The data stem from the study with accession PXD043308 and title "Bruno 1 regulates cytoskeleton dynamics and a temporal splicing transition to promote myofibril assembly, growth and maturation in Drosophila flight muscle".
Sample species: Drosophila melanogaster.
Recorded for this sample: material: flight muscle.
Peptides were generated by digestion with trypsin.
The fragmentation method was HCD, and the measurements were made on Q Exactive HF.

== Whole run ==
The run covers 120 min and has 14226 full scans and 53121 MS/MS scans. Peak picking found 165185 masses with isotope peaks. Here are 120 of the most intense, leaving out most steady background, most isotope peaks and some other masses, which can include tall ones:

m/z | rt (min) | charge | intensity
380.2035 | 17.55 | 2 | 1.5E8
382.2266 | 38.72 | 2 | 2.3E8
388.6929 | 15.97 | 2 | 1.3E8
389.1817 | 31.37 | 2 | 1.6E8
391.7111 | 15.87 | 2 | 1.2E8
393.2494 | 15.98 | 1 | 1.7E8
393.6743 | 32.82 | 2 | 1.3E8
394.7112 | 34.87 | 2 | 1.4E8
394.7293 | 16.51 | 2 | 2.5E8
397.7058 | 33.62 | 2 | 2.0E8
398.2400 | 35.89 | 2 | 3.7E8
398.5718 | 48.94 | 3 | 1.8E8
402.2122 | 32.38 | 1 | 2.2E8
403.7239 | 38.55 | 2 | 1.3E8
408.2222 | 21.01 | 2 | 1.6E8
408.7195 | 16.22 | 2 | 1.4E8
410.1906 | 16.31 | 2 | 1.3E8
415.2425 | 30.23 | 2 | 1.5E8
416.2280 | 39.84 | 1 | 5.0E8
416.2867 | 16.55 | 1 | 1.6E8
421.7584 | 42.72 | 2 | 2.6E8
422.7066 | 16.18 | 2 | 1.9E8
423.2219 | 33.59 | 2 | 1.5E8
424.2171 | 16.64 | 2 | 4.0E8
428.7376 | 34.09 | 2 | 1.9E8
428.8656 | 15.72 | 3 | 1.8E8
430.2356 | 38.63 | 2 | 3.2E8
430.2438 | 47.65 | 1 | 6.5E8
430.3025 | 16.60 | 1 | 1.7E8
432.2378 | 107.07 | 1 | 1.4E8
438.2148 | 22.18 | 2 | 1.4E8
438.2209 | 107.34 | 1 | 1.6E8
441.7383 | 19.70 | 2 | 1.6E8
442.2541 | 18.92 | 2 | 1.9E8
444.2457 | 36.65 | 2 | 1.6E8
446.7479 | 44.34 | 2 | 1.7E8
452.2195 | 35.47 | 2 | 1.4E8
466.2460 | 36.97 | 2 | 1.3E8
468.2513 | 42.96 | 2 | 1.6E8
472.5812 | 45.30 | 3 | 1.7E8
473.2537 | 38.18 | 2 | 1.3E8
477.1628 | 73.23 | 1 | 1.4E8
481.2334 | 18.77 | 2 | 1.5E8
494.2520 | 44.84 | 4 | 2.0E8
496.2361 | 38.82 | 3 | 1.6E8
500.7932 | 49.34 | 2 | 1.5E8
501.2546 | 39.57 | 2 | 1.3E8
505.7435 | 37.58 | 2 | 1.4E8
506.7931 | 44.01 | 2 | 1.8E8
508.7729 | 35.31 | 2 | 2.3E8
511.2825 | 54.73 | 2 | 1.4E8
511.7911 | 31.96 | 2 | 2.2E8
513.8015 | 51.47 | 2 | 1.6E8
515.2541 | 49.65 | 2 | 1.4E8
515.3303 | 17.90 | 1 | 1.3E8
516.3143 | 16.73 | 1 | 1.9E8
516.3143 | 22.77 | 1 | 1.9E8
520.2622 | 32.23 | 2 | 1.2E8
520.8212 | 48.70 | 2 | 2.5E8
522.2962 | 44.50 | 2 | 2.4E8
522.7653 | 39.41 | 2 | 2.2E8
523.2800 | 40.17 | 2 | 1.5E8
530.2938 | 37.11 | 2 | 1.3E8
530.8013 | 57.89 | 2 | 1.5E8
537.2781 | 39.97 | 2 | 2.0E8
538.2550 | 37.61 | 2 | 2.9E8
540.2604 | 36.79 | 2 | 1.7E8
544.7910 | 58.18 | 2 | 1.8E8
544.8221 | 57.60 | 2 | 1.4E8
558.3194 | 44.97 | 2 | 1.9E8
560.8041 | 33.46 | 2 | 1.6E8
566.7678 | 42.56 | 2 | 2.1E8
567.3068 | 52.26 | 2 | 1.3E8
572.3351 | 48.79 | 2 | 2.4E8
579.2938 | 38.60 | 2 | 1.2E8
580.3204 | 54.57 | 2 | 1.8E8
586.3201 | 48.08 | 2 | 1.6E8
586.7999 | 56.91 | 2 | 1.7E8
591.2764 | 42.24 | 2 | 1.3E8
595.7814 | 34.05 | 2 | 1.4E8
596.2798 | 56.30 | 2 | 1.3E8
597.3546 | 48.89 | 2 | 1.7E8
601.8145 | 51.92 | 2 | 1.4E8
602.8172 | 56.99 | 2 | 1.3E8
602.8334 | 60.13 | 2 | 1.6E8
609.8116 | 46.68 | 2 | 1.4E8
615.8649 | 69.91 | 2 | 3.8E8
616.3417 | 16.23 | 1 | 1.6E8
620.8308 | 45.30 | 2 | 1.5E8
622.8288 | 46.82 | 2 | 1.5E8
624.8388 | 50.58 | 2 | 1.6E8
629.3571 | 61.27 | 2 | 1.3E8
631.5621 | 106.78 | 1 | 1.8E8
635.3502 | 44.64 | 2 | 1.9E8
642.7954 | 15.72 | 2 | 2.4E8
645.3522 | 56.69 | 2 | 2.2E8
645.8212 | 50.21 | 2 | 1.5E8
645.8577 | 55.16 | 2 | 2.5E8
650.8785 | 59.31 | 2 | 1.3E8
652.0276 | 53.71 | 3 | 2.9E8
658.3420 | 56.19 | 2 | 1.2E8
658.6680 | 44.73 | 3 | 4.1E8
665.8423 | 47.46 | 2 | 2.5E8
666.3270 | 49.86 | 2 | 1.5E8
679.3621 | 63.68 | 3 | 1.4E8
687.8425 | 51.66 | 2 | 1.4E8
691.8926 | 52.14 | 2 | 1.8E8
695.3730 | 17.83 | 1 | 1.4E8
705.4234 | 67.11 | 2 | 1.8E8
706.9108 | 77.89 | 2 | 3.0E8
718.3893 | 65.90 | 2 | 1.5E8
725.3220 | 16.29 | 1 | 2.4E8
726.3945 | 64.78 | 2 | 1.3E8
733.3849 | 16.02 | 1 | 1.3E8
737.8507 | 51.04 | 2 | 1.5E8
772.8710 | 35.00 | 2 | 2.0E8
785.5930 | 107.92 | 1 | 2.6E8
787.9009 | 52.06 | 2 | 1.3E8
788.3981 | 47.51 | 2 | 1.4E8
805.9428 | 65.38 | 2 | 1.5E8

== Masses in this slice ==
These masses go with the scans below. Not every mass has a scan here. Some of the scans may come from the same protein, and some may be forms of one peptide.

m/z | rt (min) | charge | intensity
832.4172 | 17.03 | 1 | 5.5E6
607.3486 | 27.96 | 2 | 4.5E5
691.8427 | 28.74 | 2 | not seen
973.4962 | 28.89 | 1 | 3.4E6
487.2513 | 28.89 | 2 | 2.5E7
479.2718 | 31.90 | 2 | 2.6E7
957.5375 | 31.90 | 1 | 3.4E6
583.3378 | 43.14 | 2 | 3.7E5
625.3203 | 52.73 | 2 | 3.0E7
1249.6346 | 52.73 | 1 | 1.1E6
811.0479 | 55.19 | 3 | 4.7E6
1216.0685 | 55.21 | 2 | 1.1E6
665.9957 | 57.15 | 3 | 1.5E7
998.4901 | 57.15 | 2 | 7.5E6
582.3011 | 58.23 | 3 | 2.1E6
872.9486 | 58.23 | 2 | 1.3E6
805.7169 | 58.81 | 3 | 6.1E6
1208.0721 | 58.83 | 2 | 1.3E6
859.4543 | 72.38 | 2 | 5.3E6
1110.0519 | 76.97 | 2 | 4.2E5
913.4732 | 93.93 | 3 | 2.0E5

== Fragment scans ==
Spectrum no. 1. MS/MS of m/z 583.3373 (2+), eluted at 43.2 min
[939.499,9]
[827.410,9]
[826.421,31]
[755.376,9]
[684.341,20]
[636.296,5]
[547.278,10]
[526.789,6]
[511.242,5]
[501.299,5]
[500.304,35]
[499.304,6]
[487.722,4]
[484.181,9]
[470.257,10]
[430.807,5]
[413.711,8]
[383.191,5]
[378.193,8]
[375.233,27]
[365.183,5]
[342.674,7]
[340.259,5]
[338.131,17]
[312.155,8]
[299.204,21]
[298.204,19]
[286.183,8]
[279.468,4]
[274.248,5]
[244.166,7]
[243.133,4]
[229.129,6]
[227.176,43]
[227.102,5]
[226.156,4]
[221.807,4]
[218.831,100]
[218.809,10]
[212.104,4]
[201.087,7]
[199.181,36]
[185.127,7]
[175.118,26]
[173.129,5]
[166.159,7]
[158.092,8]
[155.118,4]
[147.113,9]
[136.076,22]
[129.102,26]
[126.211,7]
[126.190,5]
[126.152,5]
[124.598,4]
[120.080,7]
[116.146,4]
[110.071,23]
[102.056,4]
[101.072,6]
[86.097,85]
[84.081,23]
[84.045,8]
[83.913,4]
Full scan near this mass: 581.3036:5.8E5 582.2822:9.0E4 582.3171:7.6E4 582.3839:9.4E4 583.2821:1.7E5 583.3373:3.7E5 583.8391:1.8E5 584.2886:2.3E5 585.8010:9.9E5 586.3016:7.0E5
Leading candidate: ILIAAHGN(+0.98)SLR
Estimated confidence: very high, 98%
Fragment assignments: 175.118 -> y1 | 375.233 -> y3 | 547.278 -> y5 | 684.341 -> y6 | 342.674 -> y6^2+ | 755.376 -> y7 | 378.193 -> y7^2+ | 826.421 -> y8 | 413.711 -> y8^2+ | 939.499 -> y9 | 470.257 -> y9^2+ | 526.789 -> y10^2+ | 227.176 -> b2 | 340.259 -> b3 | 158.092 -> y1-NH3 | 199.181 -> a2 | 185.127 -> internal IA | 86.097 -> imm. L/I | 110.071 -> imm. H

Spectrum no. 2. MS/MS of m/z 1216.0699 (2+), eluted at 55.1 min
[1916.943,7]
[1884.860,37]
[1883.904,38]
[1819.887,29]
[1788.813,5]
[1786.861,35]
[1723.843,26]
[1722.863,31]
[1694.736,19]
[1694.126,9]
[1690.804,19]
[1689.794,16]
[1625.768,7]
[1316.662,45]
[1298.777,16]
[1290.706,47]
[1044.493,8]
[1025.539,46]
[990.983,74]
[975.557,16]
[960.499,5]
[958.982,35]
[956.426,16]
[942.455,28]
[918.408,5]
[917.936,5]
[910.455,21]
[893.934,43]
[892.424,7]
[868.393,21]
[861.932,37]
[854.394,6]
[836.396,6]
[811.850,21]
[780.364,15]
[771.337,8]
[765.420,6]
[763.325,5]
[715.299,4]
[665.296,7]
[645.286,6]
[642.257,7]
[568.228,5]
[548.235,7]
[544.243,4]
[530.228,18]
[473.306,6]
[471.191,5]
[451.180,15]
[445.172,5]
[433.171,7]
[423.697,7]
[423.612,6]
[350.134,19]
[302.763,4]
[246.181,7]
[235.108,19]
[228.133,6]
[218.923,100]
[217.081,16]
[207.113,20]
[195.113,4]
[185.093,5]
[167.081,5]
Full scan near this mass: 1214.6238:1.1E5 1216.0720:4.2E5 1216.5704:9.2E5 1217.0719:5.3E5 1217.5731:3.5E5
Leading candidate: SFDTPPPPM(+15.99)EPGHPYYENIVK
Estimated confidence: very high, 99%
Fragment assignments: 246.181 -> y2 | 473.306 -> y4 | 765.420 -> y6 | 1025.539 -> y8 | 1316.662 -> y11 | 1689.794 -> y14 | 1786.861 -> y15 | 893.934 -> y15^2+ | 1883.904 -> y16 | 942.455 -> y16^2+ | 990.983 -> y17^2+ | 235.108 -> b2 | 350.134 -> b3 | 451.180 -> b4 | 548.235 -> b5 | 645.286 -> b6 | 910.455 -> y7-H2O | 836.396 -> y14-H2O^2+ | 861.932 -> y15-CH4SO^2+ | 1916.943 -> y17-CH4SO | 958.982 -> y17-CH4SO^2+ | 433.171 -> b4-H2O | 530.228 -> b5-H2O | 207.113 -> a2 | 195.113 -> internal PP | 217.081 -> internal DT | 228.133 -> internal NI | 471.191 -> internal PPM(+15.99)E | 665.296 -> internal PPPPM(+15.99)E | 1690.804 -> y14 isotope

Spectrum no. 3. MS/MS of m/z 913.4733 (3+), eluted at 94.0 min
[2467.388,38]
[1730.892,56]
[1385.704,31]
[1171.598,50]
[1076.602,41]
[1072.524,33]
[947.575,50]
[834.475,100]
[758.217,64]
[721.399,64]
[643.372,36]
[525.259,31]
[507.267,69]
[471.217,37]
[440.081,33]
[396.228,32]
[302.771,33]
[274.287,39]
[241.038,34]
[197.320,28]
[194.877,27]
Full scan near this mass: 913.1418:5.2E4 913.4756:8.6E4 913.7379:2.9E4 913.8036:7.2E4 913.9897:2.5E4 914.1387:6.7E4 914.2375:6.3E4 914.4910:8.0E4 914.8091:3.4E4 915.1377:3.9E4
Leading candidate: none found

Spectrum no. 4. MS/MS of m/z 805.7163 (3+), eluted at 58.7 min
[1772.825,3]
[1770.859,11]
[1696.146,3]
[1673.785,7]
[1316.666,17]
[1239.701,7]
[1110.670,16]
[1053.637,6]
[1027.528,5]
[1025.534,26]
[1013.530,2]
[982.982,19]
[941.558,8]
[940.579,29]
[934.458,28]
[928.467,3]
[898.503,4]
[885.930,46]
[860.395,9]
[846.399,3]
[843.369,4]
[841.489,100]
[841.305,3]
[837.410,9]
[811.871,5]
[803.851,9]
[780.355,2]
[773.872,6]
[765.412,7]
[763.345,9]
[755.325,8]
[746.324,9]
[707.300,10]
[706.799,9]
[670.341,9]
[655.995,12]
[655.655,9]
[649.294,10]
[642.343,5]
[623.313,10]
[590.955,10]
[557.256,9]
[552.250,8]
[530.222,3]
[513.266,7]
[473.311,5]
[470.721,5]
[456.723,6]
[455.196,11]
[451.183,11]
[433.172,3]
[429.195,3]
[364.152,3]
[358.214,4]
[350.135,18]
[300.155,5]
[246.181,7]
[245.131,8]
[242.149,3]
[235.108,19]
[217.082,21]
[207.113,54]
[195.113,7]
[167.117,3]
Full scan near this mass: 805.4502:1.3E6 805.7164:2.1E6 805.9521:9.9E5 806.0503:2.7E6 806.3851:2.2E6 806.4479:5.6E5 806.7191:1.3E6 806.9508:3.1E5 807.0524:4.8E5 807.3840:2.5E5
Against scan 2, the neutral mass is about 16.00 Da lighter. The peaks in common include that scan's b2, b3, b4, y2, y4, y6, y8 and y11. Moved by the same mass, divided by the ion's charge: that scan's y14 to 1673.785, y15 to 1770.859, y15^2+ to 885.930, y16^2+ to 934.458, y17^2+ to 982.982.
Leading candidate: SFDTPPPPMEPGHPYYENIVK
Estimated confidence: very high, 99%
Fragment assignments: 246.181 -> y2 | 473.311 -> y4 | 765.412 -> y6 | 928.467 -> y7 | 1025.534 -> y8 | 513.266 -> y8^2+ | 1316.666 -> y11 | 1673.785 -> y14 | 837.410 -> y14^2+ | 1770.859 -> y15 | 885.930 -> y15^2+ | 934.458 -> y16^2+ | 982.982 -> y17^2+ | 235.108 -> b2 | 350.135 -> b3 | 451.183 -> b4 | 780.355 -> y13-NH3^2+ | 433.172 -> b4-H2O | 530.222 -> b5-H2O | 207.113 -> a2 | 167.117 -> internal PP-CO | 195.113 -> internal PP | 217.082 -> internal DT | 364.152 -> internal FDT | 455.196 -> internal PPME | 552.250 -> internal PPPME

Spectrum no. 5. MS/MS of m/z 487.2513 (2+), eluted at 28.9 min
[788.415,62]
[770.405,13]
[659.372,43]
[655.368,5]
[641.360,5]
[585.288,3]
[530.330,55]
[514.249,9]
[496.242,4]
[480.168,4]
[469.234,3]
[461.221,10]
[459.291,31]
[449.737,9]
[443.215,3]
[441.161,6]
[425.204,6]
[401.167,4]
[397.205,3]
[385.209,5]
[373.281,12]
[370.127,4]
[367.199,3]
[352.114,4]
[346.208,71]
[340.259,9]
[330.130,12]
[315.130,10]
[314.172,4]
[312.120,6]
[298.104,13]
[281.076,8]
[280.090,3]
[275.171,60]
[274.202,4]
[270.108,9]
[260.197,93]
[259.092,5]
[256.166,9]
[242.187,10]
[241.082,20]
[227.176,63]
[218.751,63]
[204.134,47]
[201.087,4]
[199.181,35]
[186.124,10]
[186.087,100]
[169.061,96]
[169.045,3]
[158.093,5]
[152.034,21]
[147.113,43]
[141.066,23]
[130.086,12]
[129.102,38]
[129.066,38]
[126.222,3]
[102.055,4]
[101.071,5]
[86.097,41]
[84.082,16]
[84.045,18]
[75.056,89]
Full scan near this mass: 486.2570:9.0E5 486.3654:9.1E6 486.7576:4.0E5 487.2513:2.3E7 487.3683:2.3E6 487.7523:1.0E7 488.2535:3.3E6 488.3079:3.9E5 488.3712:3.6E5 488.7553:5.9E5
Leading candidate: GQEEALAAGK
Estimated confidence: very high, 99%
Fragment assignments: 147.113 -> y1 | 204.134 -> y2 | 275.171 -> y3 | 346.208 -> y4 | 459.291 -> y5 | 530.330 -> y6 | 659.372 -> y7 | 788.415 -> y8 | 186.087 -> b2 | 315.130 -> b3 | 129.102 -> y1-H2O | 130.086 -> y1-NH3 | 186.124 -> y2-H2O | 641.360 -> y7-H2O | 770.405 -> y8-H2O | 449.737 -> y9-H2O^2+ | 169.061 -> b2-NH3 | 298.104 -> b3-NH3 | 158.093 -> a2 | 129.066 -> internal AG | 201.087 -> internal EA | 241.082 -> internal EE-H2O | 256.166 -> internal ALA | 259.092 -> internal EE | 312.120 -> internal EEA-H2O | 314.172 -> internal EAL | 330.130 -> internal EEA | 385.209 -> internal EALA | 443.215 -> internal EEAL | 84.045 -> imm. E-H2O | 84.082 -> imm. K-NH3 | 86.097 -> imm. L/I | 101.071 -> imm. Q | 102.055 -> imm. E

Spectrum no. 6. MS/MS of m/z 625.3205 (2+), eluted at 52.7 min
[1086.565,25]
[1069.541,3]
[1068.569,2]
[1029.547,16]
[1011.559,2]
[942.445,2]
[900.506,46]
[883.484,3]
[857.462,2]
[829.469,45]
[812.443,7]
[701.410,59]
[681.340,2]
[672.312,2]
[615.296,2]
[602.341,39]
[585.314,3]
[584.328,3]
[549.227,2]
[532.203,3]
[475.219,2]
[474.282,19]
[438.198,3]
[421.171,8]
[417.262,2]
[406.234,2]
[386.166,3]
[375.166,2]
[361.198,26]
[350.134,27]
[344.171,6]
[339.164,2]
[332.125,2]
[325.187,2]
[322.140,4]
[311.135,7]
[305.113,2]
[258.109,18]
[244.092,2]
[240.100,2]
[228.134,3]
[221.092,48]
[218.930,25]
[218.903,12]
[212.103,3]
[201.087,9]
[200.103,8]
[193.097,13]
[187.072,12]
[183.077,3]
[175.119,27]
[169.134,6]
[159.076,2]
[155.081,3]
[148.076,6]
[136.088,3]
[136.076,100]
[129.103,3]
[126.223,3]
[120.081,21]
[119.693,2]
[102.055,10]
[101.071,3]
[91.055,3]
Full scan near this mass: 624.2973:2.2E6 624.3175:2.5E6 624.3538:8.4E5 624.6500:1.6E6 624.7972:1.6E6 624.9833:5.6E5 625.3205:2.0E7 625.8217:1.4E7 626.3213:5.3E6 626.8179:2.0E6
Leading candidate: YGEAQVQIWR
Estimated confidence: very high, 99%
Fragment assignments: 175.119 -> y1 | 361.198 -> y2 | 474.282 -> y3 | 602.341 -> y4 | 701.410 -> y5 | 829.469 -> y6 | 900.506 -> y7 | 1029.547 -> y8 | 1086.565 -> y9 | 221.092 -> b2 | 350.134 -> b3 | 421.171 -> b4 | 549.227 -> b5 | 344.171 -> y2-NH3 | 584.328 -> y4-H2O | 585.314 -> y4-NH3 | 812.443 -> y6-NH3 | 883.484 -> y7-NH3 | 1069.541 -> y9-NH3 | 332.125 -> b3-H2O | 532.203 -> b5-NH3 | 193.097 -> a2 | 322.140 -> a3 | 159.076 -> internal GE-CO | 183.077 -> internal EA-H2O | 187.072 -> internal GE | 200.103 -> internal AQ | 201.087 -> internal EA | 228.134 -> internal QV | 240.100 -> internal GEA-H2O | 258.109 -> internal GEA | 386.166 -> internal GEAQ | 101.071 -> imm. Q | 102.055 -> imm. E | 136.076 -> imm. Y

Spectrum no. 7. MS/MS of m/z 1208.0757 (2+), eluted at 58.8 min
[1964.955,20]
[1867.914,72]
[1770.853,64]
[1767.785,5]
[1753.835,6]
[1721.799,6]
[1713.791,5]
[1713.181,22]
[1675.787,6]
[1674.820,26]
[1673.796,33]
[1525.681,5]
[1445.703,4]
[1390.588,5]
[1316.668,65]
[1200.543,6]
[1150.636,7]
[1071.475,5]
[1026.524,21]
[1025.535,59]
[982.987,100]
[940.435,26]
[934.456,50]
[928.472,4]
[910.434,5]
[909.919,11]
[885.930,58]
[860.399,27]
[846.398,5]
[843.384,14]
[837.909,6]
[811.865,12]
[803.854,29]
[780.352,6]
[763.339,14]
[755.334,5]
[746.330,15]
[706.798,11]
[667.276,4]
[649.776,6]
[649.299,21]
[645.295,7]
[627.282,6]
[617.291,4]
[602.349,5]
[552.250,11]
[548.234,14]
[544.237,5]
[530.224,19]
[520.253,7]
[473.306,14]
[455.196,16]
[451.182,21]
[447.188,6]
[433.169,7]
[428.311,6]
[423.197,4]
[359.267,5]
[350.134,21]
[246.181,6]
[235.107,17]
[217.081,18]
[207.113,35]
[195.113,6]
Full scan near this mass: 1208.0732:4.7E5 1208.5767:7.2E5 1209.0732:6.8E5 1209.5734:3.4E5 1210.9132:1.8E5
The same neutral mass as scan 4, in a different charge state and at about the same time. Recurring here: scan 4's y7, y8, y11, y14, y15, y15^2+, y16^2+ and y17^2+.
Leading candidate: SFDTPPPPMEPGHPYYENIVK
Estimated confidence: very high, 99%
Fragment assignments: 246.181 -> y2 | 359.267 -> y3 | 473.306 -> y4 | 602.349 -> y5 | 928.472 -> y7 | 1025.535 -> y8 | 1316.668 -> y11 | 1445.703 -> y12 | 1673.796 -> y14 | 1770.853 -> y15 | 885.930 -> y15^2+ | 1867.914 -> y16 | 934.456 -> y16^2+ | 1964.955 -> y17 | 982.987 -> y17^2+ | 235.107 -> b2 | 350.134 -> b3 | 451.182 -> b4 | 548.234 -> b5 | 645.295 -> b6 | 780.352 -> y13-NH3^2+ | 1753.835 -> y15-NH3 | 433.169 -> b4-H2O | 530.224 -> b5-H2O | 627.282 -> b6-H2O | 207.113 -> a2 | 617.291 -> a6 | 195.113 -> internal PP | 217.081 -> internal DT | 455.196 -> internal PPME | 552.250 -> internal PPPME | 649.299 -> internal PPPPME | 667.276 -> internal PYYEN

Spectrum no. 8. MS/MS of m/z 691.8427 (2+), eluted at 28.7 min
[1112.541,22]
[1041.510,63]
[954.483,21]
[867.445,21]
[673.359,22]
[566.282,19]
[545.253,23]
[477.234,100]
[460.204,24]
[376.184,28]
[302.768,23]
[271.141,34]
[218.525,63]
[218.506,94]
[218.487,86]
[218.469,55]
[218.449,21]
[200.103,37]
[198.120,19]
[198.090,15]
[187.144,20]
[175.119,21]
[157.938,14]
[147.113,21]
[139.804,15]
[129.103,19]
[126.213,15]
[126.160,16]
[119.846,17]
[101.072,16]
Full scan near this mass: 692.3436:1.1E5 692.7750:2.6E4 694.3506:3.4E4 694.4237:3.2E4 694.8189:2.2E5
Leading candidate: unknown

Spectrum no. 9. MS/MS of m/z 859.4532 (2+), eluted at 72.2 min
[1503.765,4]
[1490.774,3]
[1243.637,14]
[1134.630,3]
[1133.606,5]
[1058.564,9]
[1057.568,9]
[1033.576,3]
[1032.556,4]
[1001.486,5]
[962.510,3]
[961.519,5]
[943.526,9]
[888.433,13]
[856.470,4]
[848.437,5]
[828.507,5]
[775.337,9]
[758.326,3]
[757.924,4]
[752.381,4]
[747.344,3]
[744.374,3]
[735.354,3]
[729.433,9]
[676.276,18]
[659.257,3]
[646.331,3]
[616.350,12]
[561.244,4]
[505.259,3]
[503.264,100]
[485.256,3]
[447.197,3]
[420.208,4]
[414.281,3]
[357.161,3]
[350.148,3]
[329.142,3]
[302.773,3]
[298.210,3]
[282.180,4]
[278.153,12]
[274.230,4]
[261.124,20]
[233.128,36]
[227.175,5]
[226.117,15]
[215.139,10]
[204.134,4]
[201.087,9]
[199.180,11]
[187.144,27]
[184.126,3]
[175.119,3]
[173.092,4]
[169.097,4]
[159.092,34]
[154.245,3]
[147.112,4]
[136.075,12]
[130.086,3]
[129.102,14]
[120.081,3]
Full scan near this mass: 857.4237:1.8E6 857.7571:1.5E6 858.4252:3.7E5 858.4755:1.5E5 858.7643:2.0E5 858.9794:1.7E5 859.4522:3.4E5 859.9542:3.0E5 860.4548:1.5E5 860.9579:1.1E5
Leading candidate: TLPYWNDVIIPQMK
Estimated confidence: very high, 99%
Fragment assignments: 147.112 -> y1 | 278.153 -> y2 | 503.264 -> y4 | 616.350 -> y5 | 729.433 -> y6 | 828.507 -> y7 | 943.526 -> y8 | 1057.568 -> y9 | 1243.637 -> y10 | 1503.765 -> y12 | 752.381 -> y12^2+ | 215.139 -> b2 | 129.102 -> y1-H2O | 130.086 -> y1-NH3 | 261.124 -> y2-NH3 | 485.256 -> y4-H2O | 187.144 -> a2 | 199.180 -> internal II-CO | 226.117 -> internal PQ | 227.175 -> internal II | 350.148 -> internal YW | 357.161 -> internal PQM | 561.244 -> internal PYWN | 676.276 -> internal PYWND | 775.337 -> internal PYWNDV | 136.075 -> imm. Y | 159.092 -> imm. W | 1058.564 -> y9 isotope

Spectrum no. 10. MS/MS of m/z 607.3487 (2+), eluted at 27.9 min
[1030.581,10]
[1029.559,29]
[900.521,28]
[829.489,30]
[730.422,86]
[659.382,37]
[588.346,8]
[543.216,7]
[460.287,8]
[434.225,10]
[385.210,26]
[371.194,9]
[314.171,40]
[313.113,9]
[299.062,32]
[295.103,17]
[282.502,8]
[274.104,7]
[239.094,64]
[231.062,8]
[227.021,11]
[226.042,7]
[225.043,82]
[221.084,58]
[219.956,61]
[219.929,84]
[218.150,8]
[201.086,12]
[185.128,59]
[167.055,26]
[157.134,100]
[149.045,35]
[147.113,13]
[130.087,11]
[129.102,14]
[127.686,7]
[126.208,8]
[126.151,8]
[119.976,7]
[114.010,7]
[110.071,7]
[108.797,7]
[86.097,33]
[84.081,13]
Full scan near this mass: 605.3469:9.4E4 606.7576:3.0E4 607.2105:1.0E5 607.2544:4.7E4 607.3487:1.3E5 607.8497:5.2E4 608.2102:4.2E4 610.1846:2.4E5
Leading candidate: AIEAVAAQGK(+57.02)AK
Estimated confidence: moderate, 75%
Lower-ranked matches: something unlisted (very low, 25%)
Fragment assignments: 147.113 -> y1 | 218.150 -> y2 | 460.287 -> y4 | 588.346 -> y5 | 659.382 -> y6 | 730.422 -> y7 | 829.489 -> y8 | 900.521 -> y9 | 1029.559 -> y10 | 185.128 -> b2 | 314.171 -> b3 | 385.210 -> b4 | 129.102 -> y1-H2O | 130.087 -> y1-NH3 | 157.134 -> a2 | 201.086 -> internal EA | 371.194 -> internal EAVA | 84.081 -> imm. K-NH3 | 86.097 -> imm. L/I

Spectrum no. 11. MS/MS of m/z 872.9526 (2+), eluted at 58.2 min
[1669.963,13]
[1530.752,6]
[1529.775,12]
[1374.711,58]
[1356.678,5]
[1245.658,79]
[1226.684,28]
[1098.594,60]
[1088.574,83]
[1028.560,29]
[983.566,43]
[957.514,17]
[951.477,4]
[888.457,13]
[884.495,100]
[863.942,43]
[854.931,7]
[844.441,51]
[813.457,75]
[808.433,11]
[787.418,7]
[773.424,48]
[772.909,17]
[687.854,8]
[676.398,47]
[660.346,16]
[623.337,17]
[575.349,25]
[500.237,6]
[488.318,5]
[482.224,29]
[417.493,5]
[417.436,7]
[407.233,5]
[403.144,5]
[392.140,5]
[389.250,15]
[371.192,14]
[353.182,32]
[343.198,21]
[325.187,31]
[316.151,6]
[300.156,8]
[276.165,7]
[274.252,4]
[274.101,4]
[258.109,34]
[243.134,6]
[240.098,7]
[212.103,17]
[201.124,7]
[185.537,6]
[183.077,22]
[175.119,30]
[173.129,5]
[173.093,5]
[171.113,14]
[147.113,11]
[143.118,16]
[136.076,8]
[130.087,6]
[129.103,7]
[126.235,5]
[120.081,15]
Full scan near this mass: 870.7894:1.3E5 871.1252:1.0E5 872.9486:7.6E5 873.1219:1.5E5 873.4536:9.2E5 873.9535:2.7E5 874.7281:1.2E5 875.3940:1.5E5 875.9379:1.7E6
Leading candidate: EAGLEFDVAHTSVLTR
Estimated confidence: high, 90%
Fragment assignments: 175.119 -> y1 | 276.165 -> y2 | 389.250 -> y3 | 488.318 -> y4 | 575.349 -> y5 | 676.398 -> y6 | 813.457 -> y7 | 884.495 -> y8 | 983.566 -> y9 | 1098.594 -> y10 | 1245.658 -> y11 | 623.337 -> y11^2+ | 1374.711 -> y12 | 687.854 -> y12^2+ | 772.909 -> y14^2+ | 808.433 -> y15^2+ | 258.109 -> b3 | 371.192 -> b4 | 500.237 -> b5 | 1356.678 -> y12-H2O | 183.077 -> b2-H2O | 240.098 -> b3-H2O | 353.182 -> b4-H2O | 482.224 -> b5-H2O | 173.093 -> a2 | 343.198 -> a4 | 863.942 -> p-H2O^2+ | 143.118 -> internal GL-CO | 171.113 -> internal GL | 243.134 -> internal LE | 300.156 -> internal GLE | 120.081 -> imm. F

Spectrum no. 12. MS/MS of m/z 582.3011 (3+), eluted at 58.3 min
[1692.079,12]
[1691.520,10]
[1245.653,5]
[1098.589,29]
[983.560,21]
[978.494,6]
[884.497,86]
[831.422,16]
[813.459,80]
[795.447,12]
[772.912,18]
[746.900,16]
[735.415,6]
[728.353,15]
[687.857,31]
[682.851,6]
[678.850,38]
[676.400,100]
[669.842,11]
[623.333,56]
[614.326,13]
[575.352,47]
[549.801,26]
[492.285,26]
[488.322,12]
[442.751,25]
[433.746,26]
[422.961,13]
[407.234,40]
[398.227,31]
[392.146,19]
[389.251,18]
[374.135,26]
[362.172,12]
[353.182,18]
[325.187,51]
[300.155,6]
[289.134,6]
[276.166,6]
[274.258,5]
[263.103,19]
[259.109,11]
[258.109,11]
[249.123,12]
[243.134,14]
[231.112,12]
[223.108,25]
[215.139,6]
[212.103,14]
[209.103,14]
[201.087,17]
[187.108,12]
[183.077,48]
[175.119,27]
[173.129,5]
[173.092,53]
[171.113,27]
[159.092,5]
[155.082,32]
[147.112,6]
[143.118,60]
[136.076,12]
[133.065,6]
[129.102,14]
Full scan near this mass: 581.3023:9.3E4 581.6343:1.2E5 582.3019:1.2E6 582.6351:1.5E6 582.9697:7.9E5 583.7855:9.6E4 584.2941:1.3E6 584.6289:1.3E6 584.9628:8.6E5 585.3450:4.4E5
Same neutral mass as scan 11, at another charge and at about the same time. Recurring here: scan 11's y7, y8, y9, y10, y11, y11^2+, y12^2+ and y14^2+.
Leading candidate: EAGLEFDVAHTSVLTR
Estimated confidence: very high, 99%
Fragment assignments: 175.119 -> y1 | 276.166 -> y2 | 389.251 -> y3 | 488.322 -> y4 | 575.352 -> y5 | 676.400 -> y6 | 813.459 -> y7 | 407.234 -> y7^2+ | 884.497 -> y8 | 442.751 -> y8^2+ | 983.560 -> y9 | 492.285 -> y9^2+ | 1098.589 -> y10 | 549.801 -> y10^2+ | 1245.653 -> y11 | 623.333 -> y11^2+ | 687.857 -> y12^2+ | 772.912 -> y14^2+ | 201.087 -> b2 | 258.109 -> b3 | 795.447 -> y7-H2O | 398.227 -> y7-H2O^2+ | 433.746 -> y8-H2O^2+ | 614.326 -> y11-H2O^2+ | 678.850 -> y12-H2O^2+ | 183.077 -> b2-H2O | 353.182 -> b4-H2O | 173.092 -> a2 | 143.118 -> internal GL-CO | 171.113 -> internal GL | 187.108 -> internal SV | 209.103 -> internal AH | 215.139 -> internal LT | 243.134 -> internal LE | 263.103 -> internal FD | 300.155 -> internal GLE | 362.172 -> internal FDV | 374.135 -> internal EFD-H2O | 392.146 -> internal EFD

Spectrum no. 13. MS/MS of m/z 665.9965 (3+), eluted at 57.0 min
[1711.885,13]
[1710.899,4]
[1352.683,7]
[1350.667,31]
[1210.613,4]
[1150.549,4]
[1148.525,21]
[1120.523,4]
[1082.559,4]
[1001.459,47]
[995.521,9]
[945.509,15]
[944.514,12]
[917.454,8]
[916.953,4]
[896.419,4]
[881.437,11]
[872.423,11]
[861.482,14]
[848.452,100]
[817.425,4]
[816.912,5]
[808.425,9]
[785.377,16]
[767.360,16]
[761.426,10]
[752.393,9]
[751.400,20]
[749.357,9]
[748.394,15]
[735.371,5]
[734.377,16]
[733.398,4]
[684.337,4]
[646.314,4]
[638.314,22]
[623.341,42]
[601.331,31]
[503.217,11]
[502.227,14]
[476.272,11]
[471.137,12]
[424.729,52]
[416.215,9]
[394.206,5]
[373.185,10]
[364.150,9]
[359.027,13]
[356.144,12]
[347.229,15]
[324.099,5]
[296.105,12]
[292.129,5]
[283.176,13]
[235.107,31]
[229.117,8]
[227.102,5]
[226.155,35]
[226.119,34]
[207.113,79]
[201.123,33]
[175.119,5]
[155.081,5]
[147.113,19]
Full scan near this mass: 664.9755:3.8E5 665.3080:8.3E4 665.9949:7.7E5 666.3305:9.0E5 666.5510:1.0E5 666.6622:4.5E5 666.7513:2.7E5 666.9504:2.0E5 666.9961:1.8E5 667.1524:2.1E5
Leading candidate: YAEGPKPEEFPQFESLK
Estimated confidence: very high, 99%
Fragment assignments: 147.113 -> y1 | 347.229 -> y3 | 476.272 -> y4 | 623.341 -> y5 | 751.400 -> y6 | 848.452 -> y7 | 424.729 -> y7^2+ | 995.521 -> y8 | 1350.667 -> y11 | 816.912 -> y14^2+ | 881.437 -> y15^2+ | 916.953 -> y16^2+ | 235.107 -> b2 | 364.150 -> b3 | 646.314 -> b6 | 872.423 -> b8 | 1001.459 -> b9 | 1148.525 -> b10 | 734.377 -> y6-NH3 | 416.215 -> y7-NH3^2+ | 207.113 -> a2 | 155.081 -> internal GP | 201.123 -> internal SL | 226.119 -> internal PQ | 226.155 -> internal PK | 227.102 -> internal PE | 283.176 -> internal GPK | 356.144 -> internal PEE | 373.185 -> internal FPQ | 502.227 -> internal EFPQ | 503.217 -> internal PEEF | 917.454 -> y16^2+ isotope

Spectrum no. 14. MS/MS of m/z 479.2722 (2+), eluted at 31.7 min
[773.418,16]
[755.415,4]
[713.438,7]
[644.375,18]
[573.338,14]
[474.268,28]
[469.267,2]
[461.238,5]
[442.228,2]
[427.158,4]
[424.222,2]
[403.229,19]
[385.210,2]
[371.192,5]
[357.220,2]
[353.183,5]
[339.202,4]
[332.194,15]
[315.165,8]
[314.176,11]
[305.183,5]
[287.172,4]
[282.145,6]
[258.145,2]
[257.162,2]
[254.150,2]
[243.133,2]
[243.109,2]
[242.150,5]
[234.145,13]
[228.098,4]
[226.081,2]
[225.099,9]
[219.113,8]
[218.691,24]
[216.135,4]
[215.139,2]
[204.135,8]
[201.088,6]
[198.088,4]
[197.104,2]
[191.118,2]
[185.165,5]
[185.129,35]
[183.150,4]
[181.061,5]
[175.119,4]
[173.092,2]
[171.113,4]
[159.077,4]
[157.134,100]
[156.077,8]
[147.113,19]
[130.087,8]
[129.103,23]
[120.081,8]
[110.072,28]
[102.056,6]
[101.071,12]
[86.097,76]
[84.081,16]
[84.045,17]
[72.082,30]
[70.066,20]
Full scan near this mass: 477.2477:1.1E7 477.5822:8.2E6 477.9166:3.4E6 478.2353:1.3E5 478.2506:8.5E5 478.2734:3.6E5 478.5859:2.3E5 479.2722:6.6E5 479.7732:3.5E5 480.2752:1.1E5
Leading candidate: AIEAVAAQGK
Estimated confidence: very high, 99%
Fragment assignments: 147.113 -> y1 | 204.135 -> y2 | 332.194 -> y3 | 403.229 -> y4 | 474.268 -> y5 | 573.338 -> y6 | 287.172 -> y6^2+ | 644.375 -> y7 | 773.418 -> y8 | 185.129 -> b2 | 314.176 -> b3 | 385.210 -> b4 | 129.103 -> y1-H2O | 130.087 -> y1-NH3 | 315.165 -> y3-NH3 | 755.415 -> y8-H2O | 157.134 -> a2 | 171.113 -> internal AV | 173.092 -> internal EA-CO | 201.088 -> internal EA | 215.139 -> internal IE-CO | 242.150 -> internal AVA | 243.133 -> internal IE | 371.192 -> internal EAVA | 72.082 -> imm. V | 84.045 -> imm. E-H2O | 84.081 -> imm. K-NH3 | 86.097 -> imm. L/I | 101.071 -> imm. Q | 102.056 -> imm. E

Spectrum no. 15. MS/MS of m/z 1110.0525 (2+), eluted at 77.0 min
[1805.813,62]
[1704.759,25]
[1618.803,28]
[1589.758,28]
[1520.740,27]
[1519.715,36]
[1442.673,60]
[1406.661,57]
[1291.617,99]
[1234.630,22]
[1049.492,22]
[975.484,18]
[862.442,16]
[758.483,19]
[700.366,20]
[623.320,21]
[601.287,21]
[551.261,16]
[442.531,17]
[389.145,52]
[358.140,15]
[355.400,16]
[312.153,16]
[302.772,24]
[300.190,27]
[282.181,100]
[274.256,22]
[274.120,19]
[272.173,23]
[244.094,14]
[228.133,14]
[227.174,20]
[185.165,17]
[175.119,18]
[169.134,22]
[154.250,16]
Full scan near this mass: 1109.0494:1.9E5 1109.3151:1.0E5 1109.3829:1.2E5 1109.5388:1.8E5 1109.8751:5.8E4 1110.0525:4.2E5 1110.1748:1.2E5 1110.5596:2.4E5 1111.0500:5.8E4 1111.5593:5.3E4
Leading candidate: SWDVLVIDPELDVDQGGFSK
Estimated confidence: high, 90%
Fragment assignments: 623.320 -> y6 | 1291.617 -> y12 | 1406.661 -> y13 | 1519.715 -> y14 | 1618.803 -> y15 | 274.120 -> b2 | 389.145 -> b3 | 601.287 -> b5 | 700.366 -> b6

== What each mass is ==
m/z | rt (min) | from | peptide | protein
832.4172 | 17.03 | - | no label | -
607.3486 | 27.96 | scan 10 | AIEAVAAQGK(+57.02)AK (uncertain) | Pglym78, if the peptide is right
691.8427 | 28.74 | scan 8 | no label | -
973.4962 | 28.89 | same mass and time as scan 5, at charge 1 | GQEEALAAGK | Pglym78
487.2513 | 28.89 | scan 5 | GQEEALAAGK | Pglym78
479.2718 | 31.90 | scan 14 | AIEAVAAQGK | Pglym78
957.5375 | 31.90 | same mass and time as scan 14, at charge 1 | AIEAVAAQGK | Pglym78
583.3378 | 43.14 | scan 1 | ILIAAHGN(+0.98)SLR | Pglym78
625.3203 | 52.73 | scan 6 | YGEAQVQIWR | Pglym78
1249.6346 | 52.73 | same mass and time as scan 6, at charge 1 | YGEAQVQIWR | Pglym78
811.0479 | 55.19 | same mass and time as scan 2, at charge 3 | SFDTPPPPM(+15.99)EPGHPYYENIVK | Pglym78
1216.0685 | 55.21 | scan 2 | SFDTPPPPM(+15.99)EPGHPYYENIVK | Pglym78
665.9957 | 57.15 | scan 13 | YAEGPKPEEFPQFESLK | Pglym78
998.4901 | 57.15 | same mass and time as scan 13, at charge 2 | YAEGPKPEEFPQFESLK | Pglym78
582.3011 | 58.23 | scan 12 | EAGLEFDVAHTSVLTR | Pglym78
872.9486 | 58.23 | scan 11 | EAGLEFDVAHTSVLTR | Pglym78
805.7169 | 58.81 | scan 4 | SFDTPPPPMEPGHPYYENIVK | Pglym78
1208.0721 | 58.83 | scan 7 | SFDTPPPPMEPGHPYYENIVK | Pglym78
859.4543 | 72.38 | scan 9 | TLPYWNDVIIPQMK | Pglym78
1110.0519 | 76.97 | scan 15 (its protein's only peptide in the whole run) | SWDVLVIDPELDVDQGGFSK | Cht5 (rests on one peptide)
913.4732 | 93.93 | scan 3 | no label | -

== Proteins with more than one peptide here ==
- Scans 1, 2, 4, 5, 6, 7, 9, 11, 12, 13 and 14: 8 peptides of Phosphoglycerate mutase (Pglym78, A5XD83). These scans cover residues 35-44, 48-63, 108-117, 119-139, 143-159, 165-178, 183-193 and 244-253 of its 255 residues. Scan 10 may belong here too.